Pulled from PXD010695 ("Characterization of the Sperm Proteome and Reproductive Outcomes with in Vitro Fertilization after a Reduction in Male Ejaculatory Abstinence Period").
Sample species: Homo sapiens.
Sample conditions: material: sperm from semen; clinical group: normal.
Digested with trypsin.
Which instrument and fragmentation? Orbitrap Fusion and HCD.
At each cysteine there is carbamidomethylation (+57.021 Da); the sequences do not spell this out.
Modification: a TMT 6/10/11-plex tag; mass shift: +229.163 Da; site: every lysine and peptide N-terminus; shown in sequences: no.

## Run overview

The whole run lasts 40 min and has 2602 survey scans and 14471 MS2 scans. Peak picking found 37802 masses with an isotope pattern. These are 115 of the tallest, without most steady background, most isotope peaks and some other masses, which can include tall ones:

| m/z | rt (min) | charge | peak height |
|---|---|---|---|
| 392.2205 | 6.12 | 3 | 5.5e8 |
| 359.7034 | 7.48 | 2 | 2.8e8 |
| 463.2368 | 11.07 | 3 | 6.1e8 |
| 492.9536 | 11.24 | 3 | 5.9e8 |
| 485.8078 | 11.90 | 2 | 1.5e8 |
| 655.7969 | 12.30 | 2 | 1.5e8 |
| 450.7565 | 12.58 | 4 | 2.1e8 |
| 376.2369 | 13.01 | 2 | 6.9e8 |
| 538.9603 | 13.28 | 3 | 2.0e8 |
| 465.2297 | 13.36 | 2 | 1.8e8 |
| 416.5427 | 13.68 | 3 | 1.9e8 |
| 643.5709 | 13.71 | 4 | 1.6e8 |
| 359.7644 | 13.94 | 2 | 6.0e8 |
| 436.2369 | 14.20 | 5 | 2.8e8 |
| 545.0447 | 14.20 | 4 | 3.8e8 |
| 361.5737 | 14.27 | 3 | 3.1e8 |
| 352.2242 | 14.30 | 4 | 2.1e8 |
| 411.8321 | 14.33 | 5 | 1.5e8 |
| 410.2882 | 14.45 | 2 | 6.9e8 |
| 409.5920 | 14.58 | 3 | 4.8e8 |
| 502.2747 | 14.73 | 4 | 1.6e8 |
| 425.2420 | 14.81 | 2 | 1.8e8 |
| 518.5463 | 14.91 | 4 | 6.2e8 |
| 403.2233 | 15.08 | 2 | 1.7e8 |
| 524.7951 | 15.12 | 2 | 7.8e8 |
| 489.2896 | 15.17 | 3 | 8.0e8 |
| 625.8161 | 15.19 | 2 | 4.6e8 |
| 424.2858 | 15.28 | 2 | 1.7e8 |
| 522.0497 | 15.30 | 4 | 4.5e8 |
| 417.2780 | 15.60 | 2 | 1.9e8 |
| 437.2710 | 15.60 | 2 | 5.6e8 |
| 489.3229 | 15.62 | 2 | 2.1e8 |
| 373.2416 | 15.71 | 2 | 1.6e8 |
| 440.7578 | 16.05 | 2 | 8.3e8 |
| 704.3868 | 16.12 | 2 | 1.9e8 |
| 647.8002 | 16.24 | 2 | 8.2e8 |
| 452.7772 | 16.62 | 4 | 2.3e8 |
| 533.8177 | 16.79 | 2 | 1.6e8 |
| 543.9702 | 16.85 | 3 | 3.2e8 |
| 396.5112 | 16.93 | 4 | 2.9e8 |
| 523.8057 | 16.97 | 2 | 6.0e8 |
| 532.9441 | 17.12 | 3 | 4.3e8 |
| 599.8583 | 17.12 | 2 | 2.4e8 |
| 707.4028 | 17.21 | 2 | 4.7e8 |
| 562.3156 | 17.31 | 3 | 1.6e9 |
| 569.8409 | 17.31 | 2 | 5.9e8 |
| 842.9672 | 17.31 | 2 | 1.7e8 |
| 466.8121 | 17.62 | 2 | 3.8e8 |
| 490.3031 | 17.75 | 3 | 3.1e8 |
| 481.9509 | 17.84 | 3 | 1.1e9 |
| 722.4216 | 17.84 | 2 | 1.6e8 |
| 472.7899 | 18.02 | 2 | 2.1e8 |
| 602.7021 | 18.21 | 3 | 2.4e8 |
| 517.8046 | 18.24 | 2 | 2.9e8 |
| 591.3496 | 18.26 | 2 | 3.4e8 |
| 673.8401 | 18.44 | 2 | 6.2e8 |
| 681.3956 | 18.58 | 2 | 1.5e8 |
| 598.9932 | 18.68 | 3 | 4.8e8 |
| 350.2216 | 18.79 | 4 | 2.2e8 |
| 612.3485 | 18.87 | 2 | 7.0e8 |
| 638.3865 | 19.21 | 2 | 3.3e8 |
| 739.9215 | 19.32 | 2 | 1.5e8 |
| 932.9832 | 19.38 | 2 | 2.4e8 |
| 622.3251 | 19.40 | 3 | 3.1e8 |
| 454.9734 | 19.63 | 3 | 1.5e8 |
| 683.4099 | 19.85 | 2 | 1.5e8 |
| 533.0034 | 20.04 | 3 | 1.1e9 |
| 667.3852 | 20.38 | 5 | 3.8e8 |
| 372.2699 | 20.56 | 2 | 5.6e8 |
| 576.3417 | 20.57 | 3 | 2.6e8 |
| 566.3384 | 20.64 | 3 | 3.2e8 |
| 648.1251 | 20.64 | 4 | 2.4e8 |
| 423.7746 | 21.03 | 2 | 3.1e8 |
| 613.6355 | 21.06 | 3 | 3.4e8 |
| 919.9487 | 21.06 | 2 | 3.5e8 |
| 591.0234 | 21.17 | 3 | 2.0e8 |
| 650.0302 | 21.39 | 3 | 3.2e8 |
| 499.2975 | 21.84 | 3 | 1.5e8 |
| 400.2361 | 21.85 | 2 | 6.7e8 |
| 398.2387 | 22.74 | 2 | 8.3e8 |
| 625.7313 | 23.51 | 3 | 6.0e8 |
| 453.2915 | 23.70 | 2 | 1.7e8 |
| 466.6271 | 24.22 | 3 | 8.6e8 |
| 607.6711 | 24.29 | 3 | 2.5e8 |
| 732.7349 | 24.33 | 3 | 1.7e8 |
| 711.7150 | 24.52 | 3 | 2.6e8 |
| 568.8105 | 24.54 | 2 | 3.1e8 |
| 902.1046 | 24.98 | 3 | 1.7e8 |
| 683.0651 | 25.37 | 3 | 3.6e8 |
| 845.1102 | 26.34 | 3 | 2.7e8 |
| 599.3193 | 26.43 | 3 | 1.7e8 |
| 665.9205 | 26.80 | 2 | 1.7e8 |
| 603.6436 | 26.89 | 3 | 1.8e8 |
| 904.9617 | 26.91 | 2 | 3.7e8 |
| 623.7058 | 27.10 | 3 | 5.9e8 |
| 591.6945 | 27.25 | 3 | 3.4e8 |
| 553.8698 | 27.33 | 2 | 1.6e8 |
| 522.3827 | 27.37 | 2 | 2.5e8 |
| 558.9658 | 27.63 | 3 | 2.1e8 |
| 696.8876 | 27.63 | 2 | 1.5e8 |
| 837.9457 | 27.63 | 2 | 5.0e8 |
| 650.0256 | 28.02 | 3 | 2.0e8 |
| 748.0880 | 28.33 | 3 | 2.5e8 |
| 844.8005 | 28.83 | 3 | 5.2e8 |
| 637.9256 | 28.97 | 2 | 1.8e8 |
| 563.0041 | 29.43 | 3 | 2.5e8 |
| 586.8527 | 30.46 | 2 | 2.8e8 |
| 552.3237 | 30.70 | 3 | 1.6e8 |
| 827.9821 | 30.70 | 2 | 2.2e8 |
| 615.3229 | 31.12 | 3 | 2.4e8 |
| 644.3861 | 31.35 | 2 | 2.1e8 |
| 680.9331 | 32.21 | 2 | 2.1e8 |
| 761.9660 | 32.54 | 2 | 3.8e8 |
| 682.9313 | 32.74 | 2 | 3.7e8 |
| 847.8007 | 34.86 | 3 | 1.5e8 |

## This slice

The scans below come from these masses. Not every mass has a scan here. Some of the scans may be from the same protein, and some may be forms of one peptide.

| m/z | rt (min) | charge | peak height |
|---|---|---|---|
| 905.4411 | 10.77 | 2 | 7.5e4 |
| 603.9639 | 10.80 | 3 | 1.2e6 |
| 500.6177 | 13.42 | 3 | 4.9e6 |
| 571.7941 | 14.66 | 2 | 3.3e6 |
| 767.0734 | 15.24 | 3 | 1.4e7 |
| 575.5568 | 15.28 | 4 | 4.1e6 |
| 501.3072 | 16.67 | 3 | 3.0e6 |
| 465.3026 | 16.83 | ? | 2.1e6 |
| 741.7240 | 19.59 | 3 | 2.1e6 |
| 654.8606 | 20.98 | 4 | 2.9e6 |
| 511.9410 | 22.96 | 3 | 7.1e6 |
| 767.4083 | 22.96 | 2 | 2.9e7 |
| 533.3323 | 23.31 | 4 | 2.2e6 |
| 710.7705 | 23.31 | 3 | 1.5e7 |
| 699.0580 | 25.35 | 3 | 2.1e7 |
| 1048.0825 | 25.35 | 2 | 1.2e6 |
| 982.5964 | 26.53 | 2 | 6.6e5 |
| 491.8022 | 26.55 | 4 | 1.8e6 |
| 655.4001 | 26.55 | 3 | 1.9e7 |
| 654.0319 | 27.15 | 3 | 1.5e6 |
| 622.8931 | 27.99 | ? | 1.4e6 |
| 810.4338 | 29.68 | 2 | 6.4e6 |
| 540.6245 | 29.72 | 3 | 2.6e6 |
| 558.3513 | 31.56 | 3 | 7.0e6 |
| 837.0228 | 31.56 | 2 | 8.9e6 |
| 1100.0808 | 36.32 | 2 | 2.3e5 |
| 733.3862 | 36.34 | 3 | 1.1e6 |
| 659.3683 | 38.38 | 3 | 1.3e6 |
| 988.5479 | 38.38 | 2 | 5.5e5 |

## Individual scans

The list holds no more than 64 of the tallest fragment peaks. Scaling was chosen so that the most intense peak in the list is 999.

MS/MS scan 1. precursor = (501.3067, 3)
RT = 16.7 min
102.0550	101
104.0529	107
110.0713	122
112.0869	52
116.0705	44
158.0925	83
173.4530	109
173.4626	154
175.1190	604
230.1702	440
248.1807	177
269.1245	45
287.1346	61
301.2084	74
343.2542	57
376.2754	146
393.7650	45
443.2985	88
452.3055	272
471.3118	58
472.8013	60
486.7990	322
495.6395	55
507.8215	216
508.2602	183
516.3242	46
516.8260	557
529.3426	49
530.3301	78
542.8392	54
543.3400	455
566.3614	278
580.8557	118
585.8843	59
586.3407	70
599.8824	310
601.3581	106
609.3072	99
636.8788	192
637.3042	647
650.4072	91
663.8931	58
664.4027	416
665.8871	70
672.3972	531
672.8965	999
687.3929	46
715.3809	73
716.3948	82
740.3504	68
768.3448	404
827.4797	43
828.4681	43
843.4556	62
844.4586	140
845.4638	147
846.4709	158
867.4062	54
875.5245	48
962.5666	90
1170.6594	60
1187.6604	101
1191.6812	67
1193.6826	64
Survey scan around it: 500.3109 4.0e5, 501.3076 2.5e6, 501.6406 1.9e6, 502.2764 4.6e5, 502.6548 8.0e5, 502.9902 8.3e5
Top candidate: AQKGELLER (confident, 98%)
Labelled peaks:
- y1+, 175.1190
- y4+, 530.3301
- y6+, 716.3948
- y8++, 601.3581
- b1+, 301.2084
- b3++, 393.7650
- b5++, 486.7990
- b6++, 543.3400
- b7++, 599.8824
- b8++, 664.4027
- y1-NH3+, 158.0925
- y2-NH3+, 287.1346
- imm(E), 102.0550
- imm(R-NH3), 112.0869
- whole tag, 230.1702

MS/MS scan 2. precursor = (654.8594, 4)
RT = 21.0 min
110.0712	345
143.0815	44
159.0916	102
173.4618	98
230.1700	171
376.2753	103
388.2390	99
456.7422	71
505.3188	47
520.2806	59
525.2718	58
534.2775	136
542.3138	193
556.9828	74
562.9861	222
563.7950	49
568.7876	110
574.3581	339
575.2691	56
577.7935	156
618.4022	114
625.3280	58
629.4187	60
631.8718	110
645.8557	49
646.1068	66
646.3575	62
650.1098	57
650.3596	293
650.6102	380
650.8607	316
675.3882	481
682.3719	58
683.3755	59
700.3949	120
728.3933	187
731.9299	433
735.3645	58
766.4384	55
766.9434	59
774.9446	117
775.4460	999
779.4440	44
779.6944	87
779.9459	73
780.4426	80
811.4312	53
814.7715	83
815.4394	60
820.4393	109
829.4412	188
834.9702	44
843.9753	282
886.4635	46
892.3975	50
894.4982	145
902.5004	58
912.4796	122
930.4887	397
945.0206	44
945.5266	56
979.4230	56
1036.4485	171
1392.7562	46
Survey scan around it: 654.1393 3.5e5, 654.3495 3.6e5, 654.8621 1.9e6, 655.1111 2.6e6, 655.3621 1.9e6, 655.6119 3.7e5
Top candidate: ASPGWTTHSISDGKDLEK (confident, 99%)
Labelled peaks:
- y1+, 376.2753
- y2+, 505.3188
- y3+, 618.4022
- y6++, 574.3581
- y7++, 631.8718
- y8++, 675.3882
- y9++, 731.9299
- y10++, 775.4460
- y11++, 843.9753
- y11+++, 562.9861
- y12++, 894.4982
- y13++, 945.0206
- b2+, 388.2390
- b4+, 542.3138
- b5+, 728.3933
- b6+, 829.4412
- b7+, 930.4887
- b8++, 534.2775
- b9++, 577.7935
- b12++, 735.3645
- y10-H2O++, 766.4384
- y11-H2O++, 834.9702
- b6-H2O+, 811.4312
- b7-H2O+, 912.4796
- b8-H2O++, 525.2718
- b9-H2O++, 568.7876
- b10-H2O++, 625.3280
- a5+, 700.3949
- prec-H2O++++, 650.3596
- prec-NH3++++, 650.6102
- imm(H), 110.0712
- imm(W), 159.0916
- whole tag, 230.1700
- prec-NH3++++ isotope, 650.8607
- y10-H2O++ isotope, 766.9434
- y13++ isotope, 945.5266

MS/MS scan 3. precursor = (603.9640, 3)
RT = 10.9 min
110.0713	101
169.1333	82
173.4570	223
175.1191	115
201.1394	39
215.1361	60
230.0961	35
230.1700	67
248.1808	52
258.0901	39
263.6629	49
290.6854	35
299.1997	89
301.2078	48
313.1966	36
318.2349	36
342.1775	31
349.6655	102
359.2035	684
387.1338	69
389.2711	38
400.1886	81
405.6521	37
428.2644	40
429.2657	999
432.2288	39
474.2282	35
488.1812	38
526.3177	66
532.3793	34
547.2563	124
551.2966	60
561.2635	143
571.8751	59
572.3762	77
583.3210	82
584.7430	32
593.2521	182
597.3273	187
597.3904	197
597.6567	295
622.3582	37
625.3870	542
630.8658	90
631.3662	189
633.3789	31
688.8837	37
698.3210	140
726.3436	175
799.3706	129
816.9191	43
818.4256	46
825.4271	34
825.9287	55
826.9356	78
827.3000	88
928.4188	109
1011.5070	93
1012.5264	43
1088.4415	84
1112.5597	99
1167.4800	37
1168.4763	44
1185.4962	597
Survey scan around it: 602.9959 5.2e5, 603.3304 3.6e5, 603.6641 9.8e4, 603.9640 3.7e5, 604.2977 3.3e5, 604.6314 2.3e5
Top candidate: AQPVPCETHSDPSR (confident, 99%)
Labelled peaks:
- y1+, 175.1191
- y3+, 359.2035
- y4+, 474.2282
- y5+, 561.2635
- y6+, 698.3210
- y6++, 349.6655
- y7+, 799.3706
- y7++, 400.1886
- y8+, 928.4188
- y9+, 1088.4415
- y10+, 1185.4962
- y10++, 593.2521
- b1+, 301.2078
- b2+, 429.2657
- b3+, 526.3177
- b4+, 625.3870
- b7+, 1011.5070
- b8+, 1112.5597
- b11++, 726.3436
- y3-NH3+, 342.1775
- y10-H2O+, 1167.4800
- y10-NH3+, 1168.4763
- y10-NH3++, 584.7430
- a4+, 597.3904
- internal-PC-CO, 230.0961
- internal-PC, 258.0901
- internal-PCE, 387.1338
- internal-PCET, 488.1812
- imm(H), 110.0713
- whole tag, 230.1700

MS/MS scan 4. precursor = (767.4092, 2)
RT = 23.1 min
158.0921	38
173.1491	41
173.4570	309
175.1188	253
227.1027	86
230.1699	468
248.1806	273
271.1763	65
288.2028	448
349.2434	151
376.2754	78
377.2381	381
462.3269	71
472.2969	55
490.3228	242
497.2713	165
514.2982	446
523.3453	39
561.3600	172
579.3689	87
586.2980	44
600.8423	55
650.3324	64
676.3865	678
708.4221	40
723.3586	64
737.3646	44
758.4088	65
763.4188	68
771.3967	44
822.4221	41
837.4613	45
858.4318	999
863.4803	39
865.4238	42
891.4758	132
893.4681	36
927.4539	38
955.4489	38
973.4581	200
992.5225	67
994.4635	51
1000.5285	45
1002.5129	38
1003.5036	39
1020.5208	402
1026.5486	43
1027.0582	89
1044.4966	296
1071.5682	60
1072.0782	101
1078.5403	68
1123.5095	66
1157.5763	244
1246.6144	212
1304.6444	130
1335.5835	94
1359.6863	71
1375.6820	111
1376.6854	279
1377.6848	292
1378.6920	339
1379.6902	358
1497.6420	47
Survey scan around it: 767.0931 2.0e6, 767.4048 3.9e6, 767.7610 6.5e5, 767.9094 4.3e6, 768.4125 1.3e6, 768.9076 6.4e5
Top candidate: FIAN[+0.9840]SQEPEIR (confident, 99%)
Labelled peaks:
- y1+, 175.1188
- y2+, 288.2028
- y4+, 514.2982
- y6+, 771.3967
- y7+, 858.4318
- y8+, 973.4581
- y9+, 1044.4966
- y10+, 1157.5763
- b1+, 377.2381
- b2+, 490.3228
- b3+, 561.3600
- b4+, 676.3865
- b5+, 763.4188
- b6+, 891.4758
- b7+, 1020.5208
- b9+, 1246.6144
- y1-NH3+, 158.0921
- y2-NH3+, 271.1763
- y4-NH3+, 497.2713
- y8-H2O+, 955.4489
- b7-H2O+, 1002.5129
- a1+, 349.2434
- a2+, 462.3269
- a6+, 863.4803
- a7+, 992.5225
- prec-H2O++, 758.4088
- internal-EP, 227.1027
- whole tag, 230.1699

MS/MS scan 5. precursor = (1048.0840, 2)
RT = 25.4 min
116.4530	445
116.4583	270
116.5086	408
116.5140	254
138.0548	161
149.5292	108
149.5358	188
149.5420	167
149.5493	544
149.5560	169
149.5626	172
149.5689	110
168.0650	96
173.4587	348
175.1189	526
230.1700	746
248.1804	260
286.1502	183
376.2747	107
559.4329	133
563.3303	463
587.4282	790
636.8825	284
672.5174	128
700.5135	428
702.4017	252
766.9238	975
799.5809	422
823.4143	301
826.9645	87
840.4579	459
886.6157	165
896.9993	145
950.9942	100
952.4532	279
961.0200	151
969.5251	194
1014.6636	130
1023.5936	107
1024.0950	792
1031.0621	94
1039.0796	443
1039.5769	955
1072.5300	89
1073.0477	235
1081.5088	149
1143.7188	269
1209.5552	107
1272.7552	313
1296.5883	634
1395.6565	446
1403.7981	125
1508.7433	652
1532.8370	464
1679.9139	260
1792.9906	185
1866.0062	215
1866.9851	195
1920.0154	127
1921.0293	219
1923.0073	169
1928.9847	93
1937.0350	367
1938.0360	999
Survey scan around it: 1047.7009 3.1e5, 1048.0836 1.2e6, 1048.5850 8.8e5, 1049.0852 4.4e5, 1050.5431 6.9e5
Top candidate: KLVSQEEMEFIQR (confident, 99%)
Labelled peaks:
- y1+, 175.1189
- y4+, 563.3303
- y6+, 823.4143
- y7+, 952.4532
- y9+, 1209.5552
- y10+, 1296.5883
- y11+, 1395.6565
- y12+, 1508.7433
- b1+, 587.4282
- b2+, 700.5135
- b3+, 799.5809
- b4+, 886.6157
- b5+, 1014.6636
- b6+, 1143.7188
- b7+, 1272.7552
- b7++, 636.8825
- b8+, 1403.7981
- b8++, 702.4017
- b9+, 1532.8370
- b9++, 766.9238
- b10+, 1679.9139
- b10++, 840.4579
- b11+, 1792.9906
- b11++, 896.9993
- b12++, 961.0200
- y2-NH3+, 286.1502
- a1+, 559.4329
- a2+, 672.5174
- prec-H2O++, 1039.0796
- prec-NH3++, 1039.5769
- whole tag, 230.1700

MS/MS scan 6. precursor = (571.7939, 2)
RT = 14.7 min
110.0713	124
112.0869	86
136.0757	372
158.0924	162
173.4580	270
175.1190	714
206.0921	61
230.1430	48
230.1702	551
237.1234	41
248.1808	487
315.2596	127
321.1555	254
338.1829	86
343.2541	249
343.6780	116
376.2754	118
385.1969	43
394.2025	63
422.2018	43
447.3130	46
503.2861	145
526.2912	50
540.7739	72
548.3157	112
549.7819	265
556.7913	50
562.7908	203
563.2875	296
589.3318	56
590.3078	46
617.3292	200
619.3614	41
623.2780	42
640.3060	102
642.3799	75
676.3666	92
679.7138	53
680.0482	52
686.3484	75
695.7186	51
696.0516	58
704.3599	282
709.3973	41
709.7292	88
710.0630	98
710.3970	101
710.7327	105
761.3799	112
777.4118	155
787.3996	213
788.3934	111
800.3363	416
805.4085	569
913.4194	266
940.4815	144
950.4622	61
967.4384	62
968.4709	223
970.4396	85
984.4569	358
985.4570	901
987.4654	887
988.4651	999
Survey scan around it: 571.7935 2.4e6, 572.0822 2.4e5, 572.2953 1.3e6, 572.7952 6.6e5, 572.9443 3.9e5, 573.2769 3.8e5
Top candidate: LCNSTYR (confident, 99%)
Labelled peaks:
- y1+, 175.1190
- y2+, 338.1829
- y5+, 640.3060
- y6+, 800.3363
- b1+, 343.2541
- b2+, 503.2861
- b3+, 617.3292
- b4+, 704.3599
- b5+, 805.4085
- b6+, 968.4709
- y1-NH3+, 158.0924
- y2-NH3+, 321.1555
- y3-NH3+, 422.2018
- y5-NH3+, 623.2780
- b4-H2O+, 686.3484
- b5-H2O+, 787.3996
- b6-H2O+, 950.4622
- a1+, 315.2596
- a3+, 589.3318
- a4+, 676.3666
- a5+, 777.4118
- a6+, 940.4815
- prec-H2O++, 562.7908
- prec-NH3++, 563.2875
- imm(R-NH3), 112.0869
- imm(Y), 136.0757
- whole tag, 230.1702

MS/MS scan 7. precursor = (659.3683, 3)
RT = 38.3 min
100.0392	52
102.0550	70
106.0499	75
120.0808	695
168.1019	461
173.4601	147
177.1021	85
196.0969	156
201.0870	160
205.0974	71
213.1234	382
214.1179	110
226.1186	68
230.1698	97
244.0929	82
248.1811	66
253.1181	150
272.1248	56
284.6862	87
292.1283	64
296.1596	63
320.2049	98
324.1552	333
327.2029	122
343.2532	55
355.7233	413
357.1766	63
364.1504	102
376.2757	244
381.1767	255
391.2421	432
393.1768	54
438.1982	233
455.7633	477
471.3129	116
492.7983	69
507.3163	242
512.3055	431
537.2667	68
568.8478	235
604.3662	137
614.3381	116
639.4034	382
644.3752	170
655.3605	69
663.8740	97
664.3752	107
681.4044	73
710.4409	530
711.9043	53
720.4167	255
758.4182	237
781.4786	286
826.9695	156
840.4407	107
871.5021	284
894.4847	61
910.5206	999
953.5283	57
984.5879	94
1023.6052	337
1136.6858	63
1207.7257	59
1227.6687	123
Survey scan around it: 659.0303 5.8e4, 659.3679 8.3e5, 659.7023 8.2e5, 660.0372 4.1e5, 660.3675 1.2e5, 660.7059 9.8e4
Top candidate: LAGPAAAELLAATVSTGFS (confident, 99%)
Labelled peaks:
- y1+, 106.0499
- y2+, 253.1181
- b1+, 343.2532
- b3+, 471.3129
- b5+, 639.4034
- b6+, 710.4409
- b7+, 781.4786
- b8+, 910.5206
- b9+, 1023.6052
- b10+, 1136.6858
- b11+, 1207.7257
- y3-H2O+, 292.1283
- y4-H2O+, 393.1768
- internal-AAA, 214.1179
- internal-AGP, 226.1186
- internal-AAE, 272.1248
- imm(E), 102.0550
- imm(F), 120.0808
- whole tag, 230.1698

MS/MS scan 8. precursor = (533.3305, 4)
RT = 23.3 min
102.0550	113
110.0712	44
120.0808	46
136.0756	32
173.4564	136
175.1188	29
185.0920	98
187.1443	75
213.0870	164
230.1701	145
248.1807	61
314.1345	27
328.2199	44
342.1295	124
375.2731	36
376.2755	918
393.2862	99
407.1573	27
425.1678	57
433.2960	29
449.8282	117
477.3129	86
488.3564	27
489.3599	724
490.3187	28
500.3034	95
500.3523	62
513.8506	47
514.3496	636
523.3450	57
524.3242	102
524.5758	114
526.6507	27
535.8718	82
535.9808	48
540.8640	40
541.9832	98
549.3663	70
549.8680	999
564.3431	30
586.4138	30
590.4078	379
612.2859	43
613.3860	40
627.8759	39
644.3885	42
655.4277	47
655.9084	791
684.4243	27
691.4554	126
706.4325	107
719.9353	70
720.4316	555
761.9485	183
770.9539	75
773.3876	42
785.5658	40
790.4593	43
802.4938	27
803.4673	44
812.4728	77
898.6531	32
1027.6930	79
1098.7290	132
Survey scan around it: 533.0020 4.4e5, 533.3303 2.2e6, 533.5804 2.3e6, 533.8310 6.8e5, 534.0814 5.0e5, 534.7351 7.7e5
Top candidate: KVVLEAPDETTLK (confident, 99%)
Labelled peaks:
- y1+, 376.2755
- y2+, 489.3599
- y3+, 590.4078
- y4+, 691.4554
- b3+, 785.5658
- b3++, 393.2862
- b4+, 898.6531
- b4++, 449.8282
- b5+, 1027.6930
- b5++, 514.3496
- b6+, 1098.7290
- b6++, 549.8680
- b8++, 655.9084
- b9++, 720.4316
- b10++, 770.9539
- y5-H2O+, 802.4938
- y5-NH3+, 803.4673
- b6-H2O++, 540.8640
- b10-H2O++, 761.9485
- b11-H2O++, 812.4728
- internal-PD-CO, 185.0920
- internal-PD, 213.0870
- internal-PDE, 342.1295
- imm(E), 102.0550
- whole tag, 230.1701

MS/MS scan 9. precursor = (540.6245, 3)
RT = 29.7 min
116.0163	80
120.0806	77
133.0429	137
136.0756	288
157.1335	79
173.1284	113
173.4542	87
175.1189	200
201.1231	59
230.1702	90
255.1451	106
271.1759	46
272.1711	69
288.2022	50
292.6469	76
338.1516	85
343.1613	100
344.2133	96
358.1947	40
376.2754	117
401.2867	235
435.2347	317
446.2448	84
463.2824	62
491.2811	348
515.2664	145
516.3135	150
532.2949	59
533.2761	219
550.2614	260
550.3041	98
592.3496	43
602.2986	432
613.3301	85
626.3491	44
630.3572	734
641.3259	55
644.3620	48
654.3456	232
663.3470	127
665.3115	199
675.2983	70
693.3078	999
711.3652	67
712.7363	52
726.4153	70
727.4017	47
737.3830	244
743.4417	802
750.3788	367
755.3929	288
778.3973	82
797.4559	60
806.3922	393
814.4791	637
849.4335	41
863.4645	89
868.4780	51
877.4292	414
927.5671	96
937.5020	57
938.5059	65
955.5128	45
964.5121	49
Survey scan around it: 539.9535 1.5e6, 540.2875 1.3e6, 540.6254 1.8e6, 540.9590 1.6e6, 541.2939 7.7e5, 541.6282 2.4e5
Top candidate: ESSCLALNDLLR (confident, 99%)
Labelled peaks:
- y1+, 175.1189
- y2+, 288.2022
- y3+, 401.2867
- y4+, 516.3135
- y5+, 630.3572
- y6+, 743.4417
- y7+, 814.4791
- y8+, 927.5671
- b2+, 446.2448
- b3+, 533.2761
- b4+, 693.3078
- b5+, 806.3922
- b6+, 877.4292
- y2-NH3+, 271.1759
- y5-NH3+, 613.3301
- y6-NH3+, 726.4153
- y7-NH3+, 797.4559
- b3-H2O+, 515.2664
- b4-H2O+, 675.2983
- a4+, 665.3115
- a5+, 778.3973
- a6+, 849.4335
- internal-LND, 343.1613
- imm(C(cam)), 133.0429
- whole tag, 230.1702

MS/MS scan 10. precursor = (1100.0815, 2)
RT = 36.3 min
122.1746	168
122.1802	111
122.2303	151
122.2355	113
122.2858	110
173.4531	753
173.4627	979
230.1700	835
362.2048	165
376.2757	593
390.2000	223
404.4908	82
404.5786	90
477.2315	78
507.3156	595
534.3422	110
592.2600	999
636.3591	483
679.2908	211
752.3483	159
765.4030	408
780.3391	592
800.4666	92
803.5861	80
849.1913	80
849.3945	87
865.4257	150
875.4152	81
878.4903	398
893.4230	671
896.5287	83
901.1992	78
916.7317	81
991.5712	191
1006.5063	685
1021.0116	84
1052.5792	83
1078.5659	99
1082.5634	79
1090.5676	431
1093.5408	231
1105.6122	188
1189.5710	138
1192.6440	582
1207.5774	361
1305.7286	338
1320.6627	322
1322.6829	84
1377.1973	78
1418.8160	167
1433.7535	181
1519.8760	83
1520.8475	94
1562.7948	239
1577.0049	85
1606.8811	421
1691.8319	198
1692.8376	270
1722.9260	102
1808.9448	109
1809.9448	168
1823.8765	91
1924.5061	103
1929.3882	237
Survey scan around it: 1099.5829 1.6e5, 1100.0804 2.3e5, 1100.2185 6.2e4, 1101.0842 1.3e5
Top candidate: CSDSTLLSNLLEEMK via the M+1 peak (confident, 99%)
Labelled peaks:
- y1+, 376.2757
- y2+, 507.3156
- y3+, 636.3591
- y4+, 765.4030
- y5+, 878.4903
- y6+, 991.5712
- y7+, 1105.6122
- y8+, 1192.6440
- y9+, 1305.7286
- y10+, 1418.8160
- y11+, 1519.8760
- y12+, 1606.8811
- y14+, 1808.9448
- b1+, 390.2000
- b2+, 477.2315
- b3+, 592.2600
- b4+, 679.2908
- b5+, 780.3391
- b6+, 893.4230
- b7+, 1006.5063
- b8+, 1093.5408
- b9+, 1207.5774
- b10+, 1320.6627
- b11+, 1433.7535
- b12+, 1562.7948
- b13+, 1691.8319
- b6-H2O+, 875.4152
- b9-H2O+, 1189.5710
- a1+, 362.2048
- a5+, 752.3483
- a6+, 865.4257
- prec-H2O++, 1090.5676
- whole tag, 230.1700
- b13+ isotope, 1692.8376
- y14+ isotope, 1809.9448

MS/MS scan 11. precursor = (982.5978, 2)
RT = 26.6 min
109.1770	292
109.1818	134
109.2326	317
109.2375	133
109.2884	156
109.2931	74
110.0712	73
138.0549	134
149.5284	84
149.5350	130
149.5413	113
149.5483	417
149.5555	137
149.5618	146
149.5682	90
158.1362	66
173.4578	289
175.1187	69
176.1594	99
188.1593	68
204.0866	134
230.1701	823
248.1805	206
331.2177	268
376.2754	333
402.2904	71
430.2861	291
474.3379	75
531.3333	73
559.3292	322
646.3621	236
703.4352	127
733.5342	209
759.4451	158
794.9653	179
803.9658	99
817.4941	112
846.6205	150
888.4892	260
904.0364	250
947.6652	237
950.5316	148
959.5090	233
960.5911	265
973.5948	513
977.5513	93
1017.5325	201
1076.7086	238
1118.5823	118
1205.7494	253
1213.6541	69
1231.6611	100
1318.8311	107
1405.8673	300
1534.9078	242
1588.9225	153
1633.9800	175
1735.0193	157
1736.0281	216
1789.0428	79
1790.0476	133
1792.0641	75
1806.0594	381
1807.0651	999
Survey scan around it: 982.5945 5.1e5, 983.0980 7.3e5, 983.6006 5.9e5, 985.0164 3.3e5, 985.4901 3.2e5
Top candidate: TVESLEETLKK (confident, 99%)
Labelled peaks:
- y1+, 376.2754
- y2+, 733.5342
- y3+, 846.6205
- y4+, 947.6652
- y5+, 1076.7086
- y6+, 1205.7494
- y7+, 1318.8311
- y8+, 1405.8673
- y8++, 703.4352
- y9+, 1534.9078
- y10+, 1633.9800
- y10++, 817.4941
- b1+, 331.2177
- b2+, 430.2861
- b3+, 559.3292
- b4+, 646.3621
- b5+, 759.4451
- b6+, 888.4892
- b7+, 1017.5325
- b8+, 1118.5823
- b9+, 1231.6611
- b10+, 1588.9225
- b10++, 794.9653
- b9-H2O+, 1213.6541
- a2+, 402.2904
- a3+, 531.3333
- prec-H2O++, 973.5948
- whole tag, 230.1701

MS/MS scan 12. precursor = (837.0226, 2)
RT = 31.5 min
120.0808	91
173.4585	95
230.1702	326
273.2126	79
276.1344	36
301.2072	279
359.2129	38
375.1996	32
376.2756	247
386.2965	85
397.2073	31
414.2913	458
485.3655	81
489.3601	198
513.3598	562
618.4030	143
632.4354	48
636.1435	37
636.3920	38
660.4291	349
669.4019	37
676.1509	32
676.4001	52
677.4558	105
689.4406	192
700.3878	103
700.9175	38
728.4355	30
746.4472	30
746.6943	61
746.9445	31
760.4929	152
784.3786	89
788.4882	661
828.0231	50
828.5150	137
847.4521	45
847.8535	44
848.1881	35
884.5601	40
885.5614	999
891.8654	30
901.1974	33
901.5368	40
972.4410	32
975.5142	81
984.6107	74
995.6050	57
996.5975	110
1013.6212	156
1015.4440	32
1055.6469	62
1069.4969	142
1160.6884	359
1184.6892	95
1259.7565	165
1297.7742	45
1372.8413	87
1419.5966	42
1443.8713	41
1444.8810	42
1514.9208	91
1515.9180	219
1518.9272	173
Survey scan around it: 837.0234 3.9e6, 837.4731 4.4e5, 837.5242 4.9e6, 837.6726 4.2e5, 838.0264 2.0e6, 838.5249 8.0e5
Top candidate: ALVFQPVAELK (confident, 99%)
Labelled peaks:
- y1+, 376.2756
- y2+, 489.3601
- y3+, 618.4030
- y4+, 689.4406
- y6+, 885.5614
- y7+, 1013.6212
- y8+, 1160.6884
- y9+, 1259.7565
- y10+, 1372.8413
- b1+, 301.2072
- b2+, 414.2913
- b3+, 513.3598
- b4+, 660.4291
- b5+, 788.4882
- b7+, 984.6107
- b8+, 1055.6469
- b9+, 1184.6892
- b10+, 1297.7742
- y7-H2O+, 995.6050
- y7-NH3+, 996.5975
- a1+, 273.2126
- a2+, 386.2965
- a3+, 485.3655
- a4+, 632.4354
- a5+, 760.4929
- prec-H2O++, 828.0231
- prec-NH3++, 828.5150
- internal-FQ, 276.1344
- internal-PVAE, 397.2073
- imm(F), 120.0808
- whole tag, 230.1702

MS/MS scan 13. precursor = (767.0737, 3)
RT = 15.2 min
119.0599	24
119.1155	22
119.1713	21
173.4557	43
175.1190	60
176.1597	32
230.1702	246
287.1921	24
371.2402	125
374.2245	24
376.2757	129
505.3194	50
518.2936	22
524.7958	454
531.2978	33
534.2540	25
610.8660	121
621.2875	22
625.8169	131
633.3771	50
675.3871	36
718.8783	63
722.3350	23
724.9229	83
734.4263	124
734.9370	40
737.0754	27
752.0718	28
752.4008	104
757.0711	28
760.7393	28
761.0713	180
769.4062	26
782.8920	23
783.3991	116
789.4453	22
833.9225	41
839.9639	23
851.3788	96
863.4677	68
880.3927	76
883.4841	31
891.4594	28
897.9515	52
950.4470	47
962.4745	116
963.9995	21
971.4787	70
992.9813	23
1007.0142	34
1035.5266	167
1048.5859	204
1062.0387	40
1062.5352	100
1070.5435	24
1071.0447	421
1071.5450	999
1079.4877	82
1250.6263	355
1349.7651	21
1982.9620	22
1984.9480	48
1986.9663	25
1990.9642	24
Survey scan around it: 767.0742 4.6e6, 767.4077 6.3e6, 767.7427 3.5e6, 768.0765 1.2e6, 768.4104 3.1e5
Top candidate: GSCSTEVEKETQEK (confident, 99%)
Labelled peaks:
- y1+, 376.2757
- y2+, 505.3194
- y3+, 633.3771
- y4+, 734.4263
- y5+, 863.4677
- y6++, 610.8660
- y7+, 1349.7651
- y7++, 675.3871
- y8++, 724.9229
- y9++, 789.4453
- y10++, 839.9639
- y11++, 883.4841
- y13++, 1007.0142
- b1+, 287.1921
- b2+, 374.2245
- b3+, 534.2540
- b4+, 621.2875
- b5+, 722.3350
- b6+, 851.3788
- b7+, 950.4470
- b8+, 1079.4877
- b9++, 718.8783
- b10++, 783.3991
- b11++, 833.9225
- b12++, 897.9515
- b13++, 962.4745
- prec-H2O+++, 761.0713
- whole tag, 230.1702

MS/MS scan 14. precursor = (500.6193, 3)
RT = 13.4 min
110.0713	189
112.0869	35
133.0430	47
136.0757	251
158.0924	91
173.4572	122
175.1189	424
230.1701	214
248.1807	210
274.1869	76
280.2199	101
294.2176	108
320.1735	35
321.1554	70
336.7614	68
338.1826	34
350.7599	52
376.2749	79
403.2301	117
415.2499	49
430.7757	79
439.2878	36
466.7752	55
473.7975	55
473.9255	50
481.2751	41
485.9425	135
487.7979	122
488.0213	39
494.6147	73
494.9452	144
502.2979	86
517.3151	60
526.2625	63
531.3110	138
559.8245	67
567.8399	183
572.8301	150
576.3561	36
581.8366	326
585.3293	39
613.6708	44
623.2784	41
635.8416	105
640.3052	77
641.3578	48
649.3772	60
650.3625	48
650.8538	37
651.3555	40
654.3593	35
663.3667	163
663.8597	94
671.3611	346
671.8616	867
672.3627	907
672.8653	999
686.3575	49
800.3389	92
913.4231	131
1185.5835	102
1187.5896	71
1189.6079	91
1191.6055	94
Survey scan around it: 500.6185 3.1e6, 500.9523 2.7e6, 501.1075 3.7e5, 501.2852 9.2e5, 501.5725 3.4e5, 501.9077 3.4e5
Relative to scan 6, the neutral mass is about 357.26 Da heavier. Recurring here: that scan's y1+, y2+, y5+ and y6+.
Top candidate: KLCNSTYR (confident, 99%)
Labelled peaks:
- y1+, 175.1189
- y2+, 338.1826
- y4+, 526.2625
- y5+, 640.3052
- y6+, 800.3389
- y7+, 913.4231
- b1++, 294.2176
- b2++, 350.7599
- b3++, 430.7757
- b4++, 487.7979
- b5++, 531.3110
- b6++, 581.8366
- b7++, 663.3667
- y1-NH3+, 158.0924
- y2-H2O+, 320.1735
- y2-NH3+, 321.1554
- y5-NH3+, 623.2784
- b6-H2O++, 572.8301
- b7-H2O++, 654.3593
- prec-H2O+++, 494.6147
- prec-NH3+++, 494.9452
- imm(R-NH3), 112.0869
- imm(C(cam)), 133.0430
- imm(Y), 136.0757
- whole tag, 230.1701

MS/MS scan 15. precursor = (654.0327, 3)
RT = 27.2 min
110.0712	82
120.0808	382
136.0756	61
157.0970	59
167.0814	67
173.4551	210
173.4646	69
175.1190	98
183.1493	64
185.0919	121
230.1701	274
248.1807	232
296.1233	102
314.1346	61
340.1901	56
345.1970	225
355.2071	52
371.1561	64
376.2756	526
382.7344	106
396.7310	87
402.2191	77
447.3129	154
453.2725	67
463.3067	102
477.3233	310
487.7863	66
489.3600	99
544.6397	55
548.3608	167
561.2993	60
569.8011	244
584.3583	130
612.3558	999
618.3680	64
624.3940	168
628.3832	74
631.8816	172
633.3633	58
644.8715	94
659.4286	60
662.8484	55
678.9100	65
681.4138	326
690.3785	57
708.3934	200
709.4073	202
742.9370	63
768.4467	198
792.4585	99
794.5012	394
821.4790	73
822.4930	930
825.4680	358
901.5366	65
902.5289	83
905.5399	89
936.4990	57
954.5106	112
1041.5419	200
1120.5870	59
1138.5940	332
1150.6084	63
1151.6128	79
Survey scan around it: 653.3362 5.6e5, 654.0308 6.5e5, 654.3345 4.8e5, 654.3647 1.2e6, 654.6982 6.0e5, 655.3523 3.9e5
Top candidate: N[+0.9840]GPLPIPSEGSGFTK (confident, 99%)
Labelled peaks:
- y1+, 376.2756
- y2+, 477.3233
- y3+, 624.3940
- y4+, 681.4138
- y5+, 768.4467
- y6+, 825.4680
- y7+, 954.5106
- y8+, 1041.5419
- y9+, 1138.5940
- y9++, 569.8011
- b1+, 345.1970
- b2+, 402.2191
- b4+, 612.3558
- b5+, 709.4073
- b6+, 822.4930
- y7-H2O+, 936.4990
- y9-H2O+, 1120.5870
- b7-H2O+, 901.5366
- a4+, 584.3583
- a6+, 794.5012
- internal-PS-CO, 157.0970
- internal-PS-H2O, 167.0814
- internal-PS, 185.0919
- internal-PSE-H2O, 296.1233
- internal-PSE, 314.1346
- internal-PSEG, 371.1561
- imm(F), 120.0808
- whole tag, 230.1701

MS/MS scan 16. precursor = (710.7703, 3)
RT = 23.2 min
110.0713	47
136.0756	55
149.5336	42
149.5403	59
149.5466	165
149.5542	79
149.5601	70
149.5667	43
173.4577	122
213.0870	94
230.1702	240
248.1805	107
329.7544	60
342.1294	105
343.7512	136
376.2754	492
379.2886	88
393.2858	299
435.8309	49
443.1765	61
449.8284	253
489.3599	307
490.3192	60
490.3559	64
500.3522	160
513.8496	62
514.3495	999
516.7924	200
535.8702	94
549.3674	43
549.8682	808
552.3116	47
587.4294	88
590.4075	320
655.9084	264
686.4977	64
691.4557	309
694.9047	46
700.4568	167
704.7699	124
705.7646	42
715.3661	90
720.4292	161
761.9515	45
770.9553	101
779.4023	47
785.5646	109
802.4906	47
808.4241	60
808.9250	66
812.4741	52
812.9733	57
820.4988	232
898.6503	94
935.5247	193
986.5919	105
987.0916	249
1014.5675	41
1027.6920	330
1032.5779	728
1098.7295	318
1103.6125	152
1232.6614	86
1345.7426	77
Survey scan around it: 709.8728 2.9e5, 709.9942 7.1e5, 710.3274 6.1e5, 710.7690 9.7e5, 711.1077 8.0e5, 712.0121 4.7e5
Same neutral mass as scan 8, at another charge and at about the same time. Recurring here: that scan's b6++, b8++, b9++, b10++, y1+, y2+, y3+ and y4+.
Top candidate: KVVLEAPDETTLK (confident, 99%)
Labelled peaks:
- y1+, 376.2754
- y2+, 489.3599
- y3+, 590.4075
- y4+, 691.4557
- y5+, 820.4988
- y6+, 935.5247
- y7+, 1032.5779
- y7++, 516.7924
- y8+, 1103.6125
- y8++, 552.3116
- y9+, 1232.6614
- y10+, 1345.7426
- b1+, 587.4294
- b2+, 686.4977
- b2++, 343.7512
- b3+, 785.5646
- b3++, 393.2858
- b4+, 898.6503
- b4++, 449.8284
- b5+, 1027.6920
- b5++, 514.3495
- b6+, 1098.7295
- b6++, 549.8682
- b8++, 655.9084
- b9++, 720.4292
- b10++, 770.9553
- y5-H2O+, 802.4906
- y7-H2O+, 1014.5675
- b10-H2O++, 761.9515
- b11-H2O++, 812.4741
- prec-H2O+++, 704.7699
- internal-PD, 213.0870
- internal-PDE, 342.1294
- internal-PDET, 443.1765
- whole tag, 230.1702
- b11-H2O++ isotope, 812.9733

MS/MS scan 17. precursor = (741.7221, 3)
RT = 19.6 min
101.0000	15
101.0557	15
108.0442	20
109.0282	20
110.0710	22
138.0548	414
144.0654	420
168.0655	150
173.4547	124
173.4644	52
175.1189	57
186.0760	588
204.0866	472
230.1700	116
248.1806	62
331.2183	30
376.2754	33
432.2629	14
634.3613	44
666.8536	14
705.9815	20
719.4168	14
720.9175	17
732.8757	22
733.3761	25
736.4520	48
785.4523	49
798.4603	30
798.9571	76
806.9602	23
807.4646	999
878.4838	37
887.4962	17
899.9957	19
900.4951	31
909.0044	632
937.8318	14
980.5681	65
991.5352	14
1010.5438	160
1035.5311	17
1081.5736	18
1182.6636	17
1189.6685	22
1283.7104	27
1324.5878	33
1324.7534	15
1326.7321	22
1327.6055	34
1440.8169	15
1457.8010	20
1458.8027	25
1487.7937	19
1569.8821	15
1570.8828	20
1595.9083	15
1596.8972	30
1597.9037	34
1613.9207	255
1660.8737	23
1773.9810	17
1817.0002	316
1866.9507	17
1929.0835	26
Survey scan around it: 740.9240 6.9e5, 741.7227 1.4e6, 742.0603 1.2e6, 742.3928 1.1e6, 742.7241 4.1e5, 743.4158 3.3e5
Top candidate: TTTTPFPTIHLR + O-linked sugar of composition HexNAc3 (+609.238 Da) (site open) (fairly confident, 90%)
Labelled peaks:
- y1+, 175.1189
- y6+, 736.4520
- y8+, 980.5681
- y10+, 1182.6636
- y11+, 1283.7104
- b1+, 331.2183
- b2+, 432.2629
- b4+, 634.3613
- b6+, 878.4838
- b9+, 1189.6685
- b10+, 1326.7321
- y6-NH3+, 719.4168
- ox HexNAc fragment, 138.0548
- ox HexNAc fragment, 144.0654
- ox HexNAc-2H2O, 168.0655
- ox HexNAc-H2O, 186.0760
- ox HexNAc, 204.0866
- Y0++, 807.4646
- Y1++, 909.0044
- Y0+, 1613.9207
- Y1+, 1817.0002
- imm(H), 110.0710
- whole tag, 230.1700

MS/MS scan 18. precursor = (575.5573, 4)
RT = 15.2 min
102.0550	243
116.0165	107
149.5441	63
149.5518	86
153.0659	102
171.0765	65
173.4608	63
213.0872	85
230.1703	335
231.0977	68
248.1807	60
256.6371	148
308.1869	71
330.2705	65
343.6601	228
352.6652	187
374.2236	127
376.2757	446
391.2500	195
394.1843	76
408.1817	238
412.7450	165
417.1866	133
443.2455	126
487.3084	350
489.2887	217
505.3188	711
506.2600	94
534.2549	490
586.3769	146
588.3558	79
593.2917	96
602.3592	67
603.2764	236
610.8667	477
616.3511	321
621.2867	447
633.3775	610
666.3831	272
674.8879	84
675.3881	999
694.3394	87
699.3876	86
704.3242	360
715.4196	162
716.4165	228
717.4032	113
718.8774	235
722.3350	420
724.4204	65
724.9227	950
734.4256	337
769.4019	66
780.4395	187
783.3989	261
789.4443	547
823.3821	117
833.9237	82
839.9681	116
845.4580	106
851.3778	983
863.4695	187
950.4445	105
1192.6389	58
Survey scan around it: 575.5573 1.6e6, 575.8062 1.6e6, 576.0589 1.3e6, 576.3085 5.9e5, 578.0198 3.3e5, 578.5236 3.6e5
Same neutral mass as scan 13, in a different charge state and at about the same time. Recurring here: scan 13's y3+, y4+, y5+, y6++, y7++, y8++, y9++ and y10++.
Top candidate: GSCSTEVEKETQEK (confident, 99%)
Labelled peaks:
- y1+, 376.2757
- y2+, 505.3188
- y3+, 633.3775
- y4+, 734.4256
- y5+, 863.4695
- y6++, 610.8667
- y7++, 675.3881
- y8++, 724.9227
- y9++, 789.4443
- y10++, 839.9681
- b2+, 374.2236
- b3+, 534.2549
- b4+, 621.2867
- b5+, 722.3350
- b6+, 851.3778
- b7+, 950.4445
- b9++, 718.8774
- b10++, 783.3989
- b11++, 833.9237
- y2-H2O+, 487.3084
- y3-NH3+, 616.3511
- y3-H2O++, 308.1869
- y4-H2O+, 716.4165
- y4-NH3+, 717.4032
- y5-H2O+, 845.4580
- y6-NH3++, 602.3592
- y7-H2O++, 666.3831
- y9-H2O++, 780.4395
- b4-H2O+, 603.2764
- b5-H2O+, 704.3242
- a3+, 506.2600
- a4+, 593.2917
- a5+, 694.3394
- a6+, 823.3821
- internal-TE-H2O, 213.0872
- internal-TE, 231.0977
- internal-VEK, 586.3769
- internal-KET, 588.3558
- internal-EVEK, 715.4196
- imm(E), 102.0550
- whole tag, 230.1703

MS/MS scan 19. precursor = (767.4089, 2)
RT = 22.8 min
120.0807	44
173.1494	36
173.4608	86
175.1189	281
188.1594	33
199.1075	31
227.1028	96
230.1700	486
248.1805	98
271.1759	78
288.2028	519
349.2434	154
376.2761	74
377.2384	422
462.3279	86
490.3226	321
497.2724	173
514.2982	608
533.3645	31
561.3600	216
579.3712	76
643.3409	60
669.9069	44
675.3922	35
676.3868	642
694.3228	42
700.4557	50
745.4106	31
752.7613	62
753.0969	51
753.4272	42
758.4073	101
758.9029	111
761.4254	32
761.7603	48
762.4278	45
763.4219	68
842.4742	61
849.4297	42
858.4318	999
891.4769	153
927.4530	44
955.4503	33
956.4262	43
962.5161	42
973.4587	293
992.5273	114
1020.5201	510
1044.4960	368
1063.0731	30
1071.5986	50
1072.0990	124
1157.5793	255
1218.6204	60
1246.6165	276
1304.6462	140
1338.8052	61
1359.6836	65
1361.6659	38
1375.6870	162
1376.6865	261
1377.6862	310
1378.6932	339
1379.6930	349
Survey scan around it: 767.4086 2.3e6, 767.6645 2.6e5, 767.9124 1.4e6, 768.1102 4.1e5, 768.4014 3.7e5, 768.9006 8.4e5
Same precursor as scan 4 and at about the same time. Recurring here: scan 4's b9+, y1+, y2+, y4+, y7+, y8+, y9+ and y10+.
Top candidate: FIAN[+0.9840]SQEPEIR (confident, 99%)
Labelled peaks:
- y1+, 175.1189
- y2+, 288.2028
- y4+, 514.2982
- y5+, 643.3409
- y7+, 858.4318
- y8+, 973.4587
- y9+, 1044.4960
- y10+, 1157.5793
- b1+, 377.2384
- b2+, 490.3226
- b3+, 561.3600
- b4+, 676.3868
- b5+, 763.4219
- b6+, 891.4769
- b7+, 1020.5201
- b9+, 1246.6165
- y2-NH3+, 271.1759
- y4-NH3+, 497.2724
- y8-H2O+, 955.4503
- y8-NH3+, 956.4262
- b5-H2O+, 745.4106
- a1+, 349.2434
- a2+, 462.3279
- a3+, 533.3645
- a7+, 992.5273
- a9+, 1218.6204
- prec-H2O++, 758.4073
- prec-NH3++, 758.9029
- internal-EP-CO, 199.1075
- internal-EP, 227.1028
- imm(F), 120.0807
- whole tag, 230.1700

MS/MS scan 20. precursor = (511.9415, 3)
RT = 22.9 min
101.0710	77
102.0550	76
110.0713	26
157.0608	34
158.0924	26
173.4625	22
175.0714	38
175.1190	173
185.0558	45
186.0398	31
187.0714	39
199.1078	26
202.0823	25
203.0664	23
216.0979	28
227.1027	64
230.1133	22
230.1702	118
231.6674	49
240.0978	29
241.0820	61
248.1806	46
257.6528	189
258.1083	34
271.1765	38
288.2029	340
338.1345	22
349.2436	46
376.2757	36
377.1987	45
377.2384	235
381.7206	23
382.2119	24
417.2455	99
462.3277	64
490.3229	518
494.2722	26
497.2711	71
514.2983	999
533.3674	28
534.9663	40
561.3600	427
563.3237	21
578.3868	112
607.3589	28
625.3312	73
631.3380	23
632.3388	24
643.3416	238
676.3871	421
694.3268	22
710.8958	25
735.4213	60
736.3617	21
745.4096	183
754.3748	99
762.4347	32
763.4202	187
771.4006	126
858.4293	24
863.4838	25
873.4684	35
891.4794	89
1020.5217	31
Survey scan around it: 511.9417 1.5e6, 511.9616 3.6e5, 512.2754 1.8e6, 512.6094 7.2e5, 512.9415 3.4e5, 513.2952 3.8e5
The same neutral mass as scan 19, in a different charge state and at about the same time. Recurring here: scan 19's b5+, b6+, b7+, y1+, y2+, y4+, y5+ and y7+.
Top candidate: FIAN[+0.9840]SQEPEIR (confident, 99%)
Labelled peaks:
- y1+, 175.1190
- y2+, 288.2029
- y3+, 417.2455
- y4+, 514.2983
- y4++, 257.6528
- y5+, 643.3416
- y6+, 771.4006
- y7+, 858.4293
- b1+, 377.2384
- b2+, 490.3229
- b3+, 561.3600
- b4+, 676.3871
- b5+, 763.4202
- b6+, 891.4794
- b7+, 1020.5217
- y1-NH3+, 158.0924
- y2-NH3+, 271.1765
- y4-NH3+, 497.2711
- y5-H2O+, 625.3312
- y6-NH3+, 754.3748
- y6-H2O++, 377.1987
- b5-H2O+, 745.4096
- b6-H2O+, 873.4684
- a1+, 349.2436
- a2+, 462.3277
- a3+, 533.3674
- a5+, 735.4213
- a6+, 863.4838
- internal-N[+0.9840]S-CO, 175.0714
- internal-N[+0.9840]S-H2O, 185.0558
- internal-AN[+0.9840], 187.0714
- internal-EP-CO, 199.1078
- internal-N[+0.9840]S, 203.0664
- internal-SQ, 216.0979
- internal-EP, 227.1027
- internal-QE-CO, 230.1133
- internal-QE-H2O, 240.0978
- internal-QE, 258.1083
- imm(Q), 101.0710
- imm(E), 102.0550
- whole tag, 230.1702

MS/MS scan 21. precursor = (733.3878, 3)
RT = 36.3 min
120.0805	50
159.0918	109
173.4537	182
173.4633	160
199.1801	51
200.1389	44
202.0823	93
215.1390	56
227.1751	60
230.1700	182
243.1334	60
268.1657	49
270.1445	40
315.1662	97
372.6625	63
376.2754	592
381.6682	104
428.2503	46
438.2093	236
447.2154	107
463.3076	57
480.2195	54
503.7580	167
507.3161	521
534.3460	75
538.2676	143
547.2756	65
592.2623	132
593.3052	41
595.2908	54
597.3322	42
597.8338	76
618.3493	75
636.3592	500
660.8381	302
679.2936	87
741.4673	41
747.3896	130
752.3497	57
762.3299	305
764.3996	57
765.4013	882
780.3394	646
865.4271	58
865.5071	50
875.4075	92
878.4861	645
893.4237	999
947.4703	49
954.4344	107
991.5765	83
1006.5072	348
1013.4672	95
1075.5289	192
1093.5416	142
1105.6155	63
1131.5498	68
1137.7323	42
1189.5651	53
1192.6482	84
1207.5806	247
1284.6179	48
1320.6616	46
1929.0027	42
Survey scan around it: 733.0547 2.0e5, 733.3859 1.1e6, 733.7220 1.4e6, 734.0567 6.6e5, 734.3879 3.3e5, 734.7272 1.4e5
Top candidate: CSDSTLLSNLLEEMK (confident, 99%)
Labelled peaks:
- y1+, 376.2754
- y2+, 507.3161
- y3+, 636.3592
- y4+, 765.4013
- y5+, 878.4861
- y6+, 991.5765
- y7+, 1105.6155
- y8+, 1192.6482
- b3+, 592.2623
- b4+, 679.2936
- b5+, 780.3394
- b6+, 893.4237
- b7+, 1006.5072
- b8+, 1093.5416
- b9+, 1207.5806
- b10+, 1320.6616
- y3-H2O+, 618.3493
- y4-H2O+, 747.3896
- b5-H2O+, 762.3299
- b6-H2O+, 875.4075
- b8-H2O+, 1075.5289
- b9-H2O+, 1189.5651
- a5+, 752.3497
- a6+, 865.4271
- internal-LL-CO, 199.1801
- internal-SN, 202.0823
- internal-TL, 215.1390
- internal-LL, 227.1751
- internal-LE, 243.1334
- internal-LSN, 315.1662
- internal-LLSN, 428.2503
- whole tag, 230.1700

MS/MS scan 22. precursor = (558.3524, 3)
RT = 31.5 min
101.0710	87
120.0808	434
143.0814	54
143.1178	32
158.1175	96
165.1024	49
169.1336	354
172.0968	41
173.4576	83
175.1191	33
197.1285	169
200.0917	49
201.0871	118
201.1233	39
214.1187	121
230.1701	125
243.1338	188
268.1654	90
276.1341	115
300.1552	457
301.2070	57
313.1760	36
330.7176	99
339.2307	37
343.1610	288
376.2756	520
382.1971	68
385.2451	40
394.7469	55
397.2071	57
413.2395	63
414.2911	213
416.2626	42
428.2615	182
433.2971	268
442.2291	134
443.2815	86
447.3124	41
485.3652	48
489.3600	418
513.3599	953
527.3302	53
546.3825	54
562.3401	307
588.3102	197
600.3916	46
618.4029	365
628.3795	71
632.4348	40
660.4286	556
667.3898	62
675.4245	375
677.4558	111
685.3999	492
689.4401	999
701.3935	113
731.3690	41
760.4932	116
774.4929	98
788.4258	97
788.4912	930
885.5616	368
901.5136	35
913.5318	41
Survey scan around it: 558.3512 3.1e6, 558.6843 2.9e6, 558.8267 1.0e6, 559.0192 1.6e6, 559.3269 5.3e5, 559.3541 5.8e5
Same neutral mass as scan 12, in a different charge state and at about the same time. Recurring here: scan 12's b3+, b4+, b5+, y1+, y2+, y3+, y4+ and y6+.
Top candidate: ALVFQPVAELK (confident, 99%)
Labelled peaks:
- y1+, 376.2756
- y2+, 489.3600
- y3+, 618.4029
- y4+, 689.4401
- y6+, 885.5616
- y6++, 443.2815
- b1+, 301.2070
- b2+, 414.2911
- b3+, 513.3599
- b4+, 660.4286
- b5+, 788.4912
- y3-H2O+, 600.3916
- a3+, 485.3652
- a4+, 632.4348
- a5+, 760.4932
- internal-PV-CO, 169.1336
- internal-PV, 197.1285
- internal-AE, 201.0871
- internal-EL, 243.1338
- internal-PVA, 268.1654
- internal-FQ, 276.1341
- internal-VAE, 300.1552
- internal-PVAE, 397.2071
- internal-VAEL, 413.2395
- imm(Q), 101.0710
- imm(F), 120.0808
- whole tag, 230.1701

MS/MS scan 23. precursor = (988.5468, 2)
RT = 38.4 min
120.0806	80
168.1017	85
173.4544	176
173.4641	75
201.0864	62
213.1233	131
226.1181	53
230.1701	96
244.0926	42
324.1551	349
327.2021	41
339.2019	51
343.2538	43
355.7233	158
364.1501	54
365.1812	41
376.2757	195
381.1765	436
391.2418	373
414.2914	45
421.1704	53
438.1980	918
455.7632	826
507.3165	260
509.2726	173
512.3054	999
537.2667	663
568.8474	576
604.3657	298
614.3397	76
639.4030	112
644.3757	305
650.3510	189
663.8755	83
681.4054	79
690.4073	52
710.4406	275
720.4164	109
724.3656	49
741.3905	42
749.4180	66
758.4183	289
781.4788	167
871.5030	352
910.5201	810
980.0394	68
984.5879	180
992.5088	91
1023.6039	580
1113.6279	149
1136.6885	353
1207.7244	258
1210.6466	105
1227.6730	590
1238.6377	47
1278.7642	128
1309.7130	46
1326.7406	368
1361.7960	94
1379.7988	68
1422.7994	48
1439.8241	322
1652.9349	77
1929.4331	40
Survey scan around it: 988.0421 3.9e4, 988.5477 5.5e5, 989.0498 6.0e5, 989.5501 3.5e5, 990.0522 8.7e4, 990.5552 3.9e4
The same neutral mass as scan 7, in a different charge state and at about the same time. Recurring here: that scan's b1+, b5+, b6+, b7+, b8+, b9+, b10+ and b11+.
Top candidate: LAGPAAAELLAATVSTGFS (confident, 99%)
Labelled peaks:
- b1+, 343.2538
- b2+, 414.2914
- b5+, 639.4030
- b6+, 710.4406
- b7+, 781.4788
- b8+, 910.5201
- b9+, 1023.6039
- b10+, 1136.6885
- b11+, 1207.7244
- b12+, 1278.7642
- b13+, 1379.7988
- b13-H2O+, 1361.7960
- prec-NH3++, 980.0394
- internal-AGP, 226.1181
- imm(F), 120.0806
- whole tag, 230.1701

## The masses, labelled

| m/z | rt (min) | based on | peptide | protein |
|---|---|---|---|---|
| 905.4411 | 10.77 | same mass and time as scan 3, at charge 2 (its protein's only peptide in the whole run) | AQPVPCETHSDPSR | MFSD6 (rests on one peptide) |
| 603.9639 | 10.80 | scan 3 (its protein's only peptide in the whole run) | AQPVPCETHSDPSR | MFSD6 (rests on one peptide) |
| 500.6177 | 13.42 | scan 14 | KLCNSTYR | CFAP95 |
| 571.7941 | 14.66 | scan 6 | LCNSTYR | CFAP95 |
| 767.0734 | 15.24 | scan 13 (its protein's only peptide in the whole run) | GSCSTEVEKETQEK | ATP6V1G1 (rests on one peptide) |
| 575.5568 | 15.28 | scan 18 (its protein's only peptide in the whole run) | GSCSTEVEKETQEK | ATP6V1G1 (rests on one peptide) |
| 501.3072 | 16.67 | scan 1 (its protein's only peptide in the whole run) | AQKGELLER | ZW10 (rests on one peptide) |
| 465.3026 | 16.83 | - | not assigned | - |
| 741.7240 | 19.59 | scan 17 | TTTTPFPTIHLR and O-linked sugar of composition HexNAc3 (+609.238 Da), position not fixed by the fragments | MENT |
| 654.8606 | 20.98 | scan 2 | ASPGWTTHSISDGKDLEK | PTGR1 |
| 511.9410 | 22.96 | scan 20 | FIAN[+0.9840]SQEPEIR | MENT |
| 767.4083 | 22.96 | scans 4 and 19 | FIAN[+0.9840]SQEPEIR | MENT |
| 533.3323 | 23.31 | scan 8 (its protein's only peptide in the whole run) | KVVLEAPDETTLK | PTRHD1 (rests on one peptide) |
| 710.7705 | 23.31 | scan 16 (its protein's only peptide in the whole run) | KVVLEAPDETTLK | PTRHD1 (rests on one peptide) |
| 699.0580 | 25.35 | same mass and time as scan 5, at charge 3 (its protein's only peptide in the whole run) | KLVSQEEMEFIQR | KGD4 (rests on one peptide) |
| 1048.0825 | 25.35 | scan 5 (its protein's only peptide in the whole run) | KLVSQEEMEFIQR | KGD4 (rests on one peptide) |
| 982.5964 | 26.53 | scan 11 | TVESLEETLKK | PTGR1 |
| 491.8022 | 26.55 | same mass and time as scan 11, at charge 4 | TVESLEETLKK | PTGR1 |
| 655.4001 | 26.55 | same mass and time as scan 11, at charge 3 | TVESLEETLKK | PTGR1 |
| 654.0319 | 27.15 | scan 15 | N[+0.9840]GPLPIPSEGSGFTK | ECPAS |
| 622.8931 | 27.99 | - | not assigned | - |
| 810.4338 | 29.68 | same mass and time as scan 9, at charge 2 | ESSCLALNDLLR | ECPAS |
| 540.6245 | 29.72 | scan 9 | ESSCLALNDLLR | ECPAS |
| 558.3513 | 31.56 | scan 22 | ALVFQPVAELK | PFKM |
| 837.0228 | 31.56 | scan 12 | ALVFQPVAELK | PFKM |
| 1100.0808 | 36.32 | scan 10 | CSDSTLLSNLLEEMK via the M+1 peak | AP3D1 |
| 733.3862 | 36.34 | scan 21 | CSDSTLLSNLLEEMK | AP3D1 |
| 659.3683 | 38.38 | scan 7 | LAGPAAAELLAATVSTGFS | MENT |
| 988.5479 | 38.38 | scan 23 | LAGPAAAELLAATVSTGFS | MENT |

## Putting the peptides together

- Scans 2 and 11: 2 peptides of Prostaglandin reductase 1 (PTGR1, Q14914). These scans cover residues 87-104 and 195-205 of its 329 residues.
- Scans 4, 7, 17, 19, 20 and 23: 3 peptides of Protein MENT (MENT, Q9BUN1). These scans cover residues 77-95, 139-149 and 284-295 of its 341 residues.
- Scans 6 and 14: 2 peptides of Cilia- and flagella-associated protein 95 (CFAP95, Q5VTT2). These scans cover residues 72-79 of its 229 residues.
- Scans 9 and 15: 2 peptides of Proteasome adapter and scaffold protein ECM29 (ECPAS, Q5VYK3). These scans cover residues 823-837 and 1180-1191 of its 1845 residues.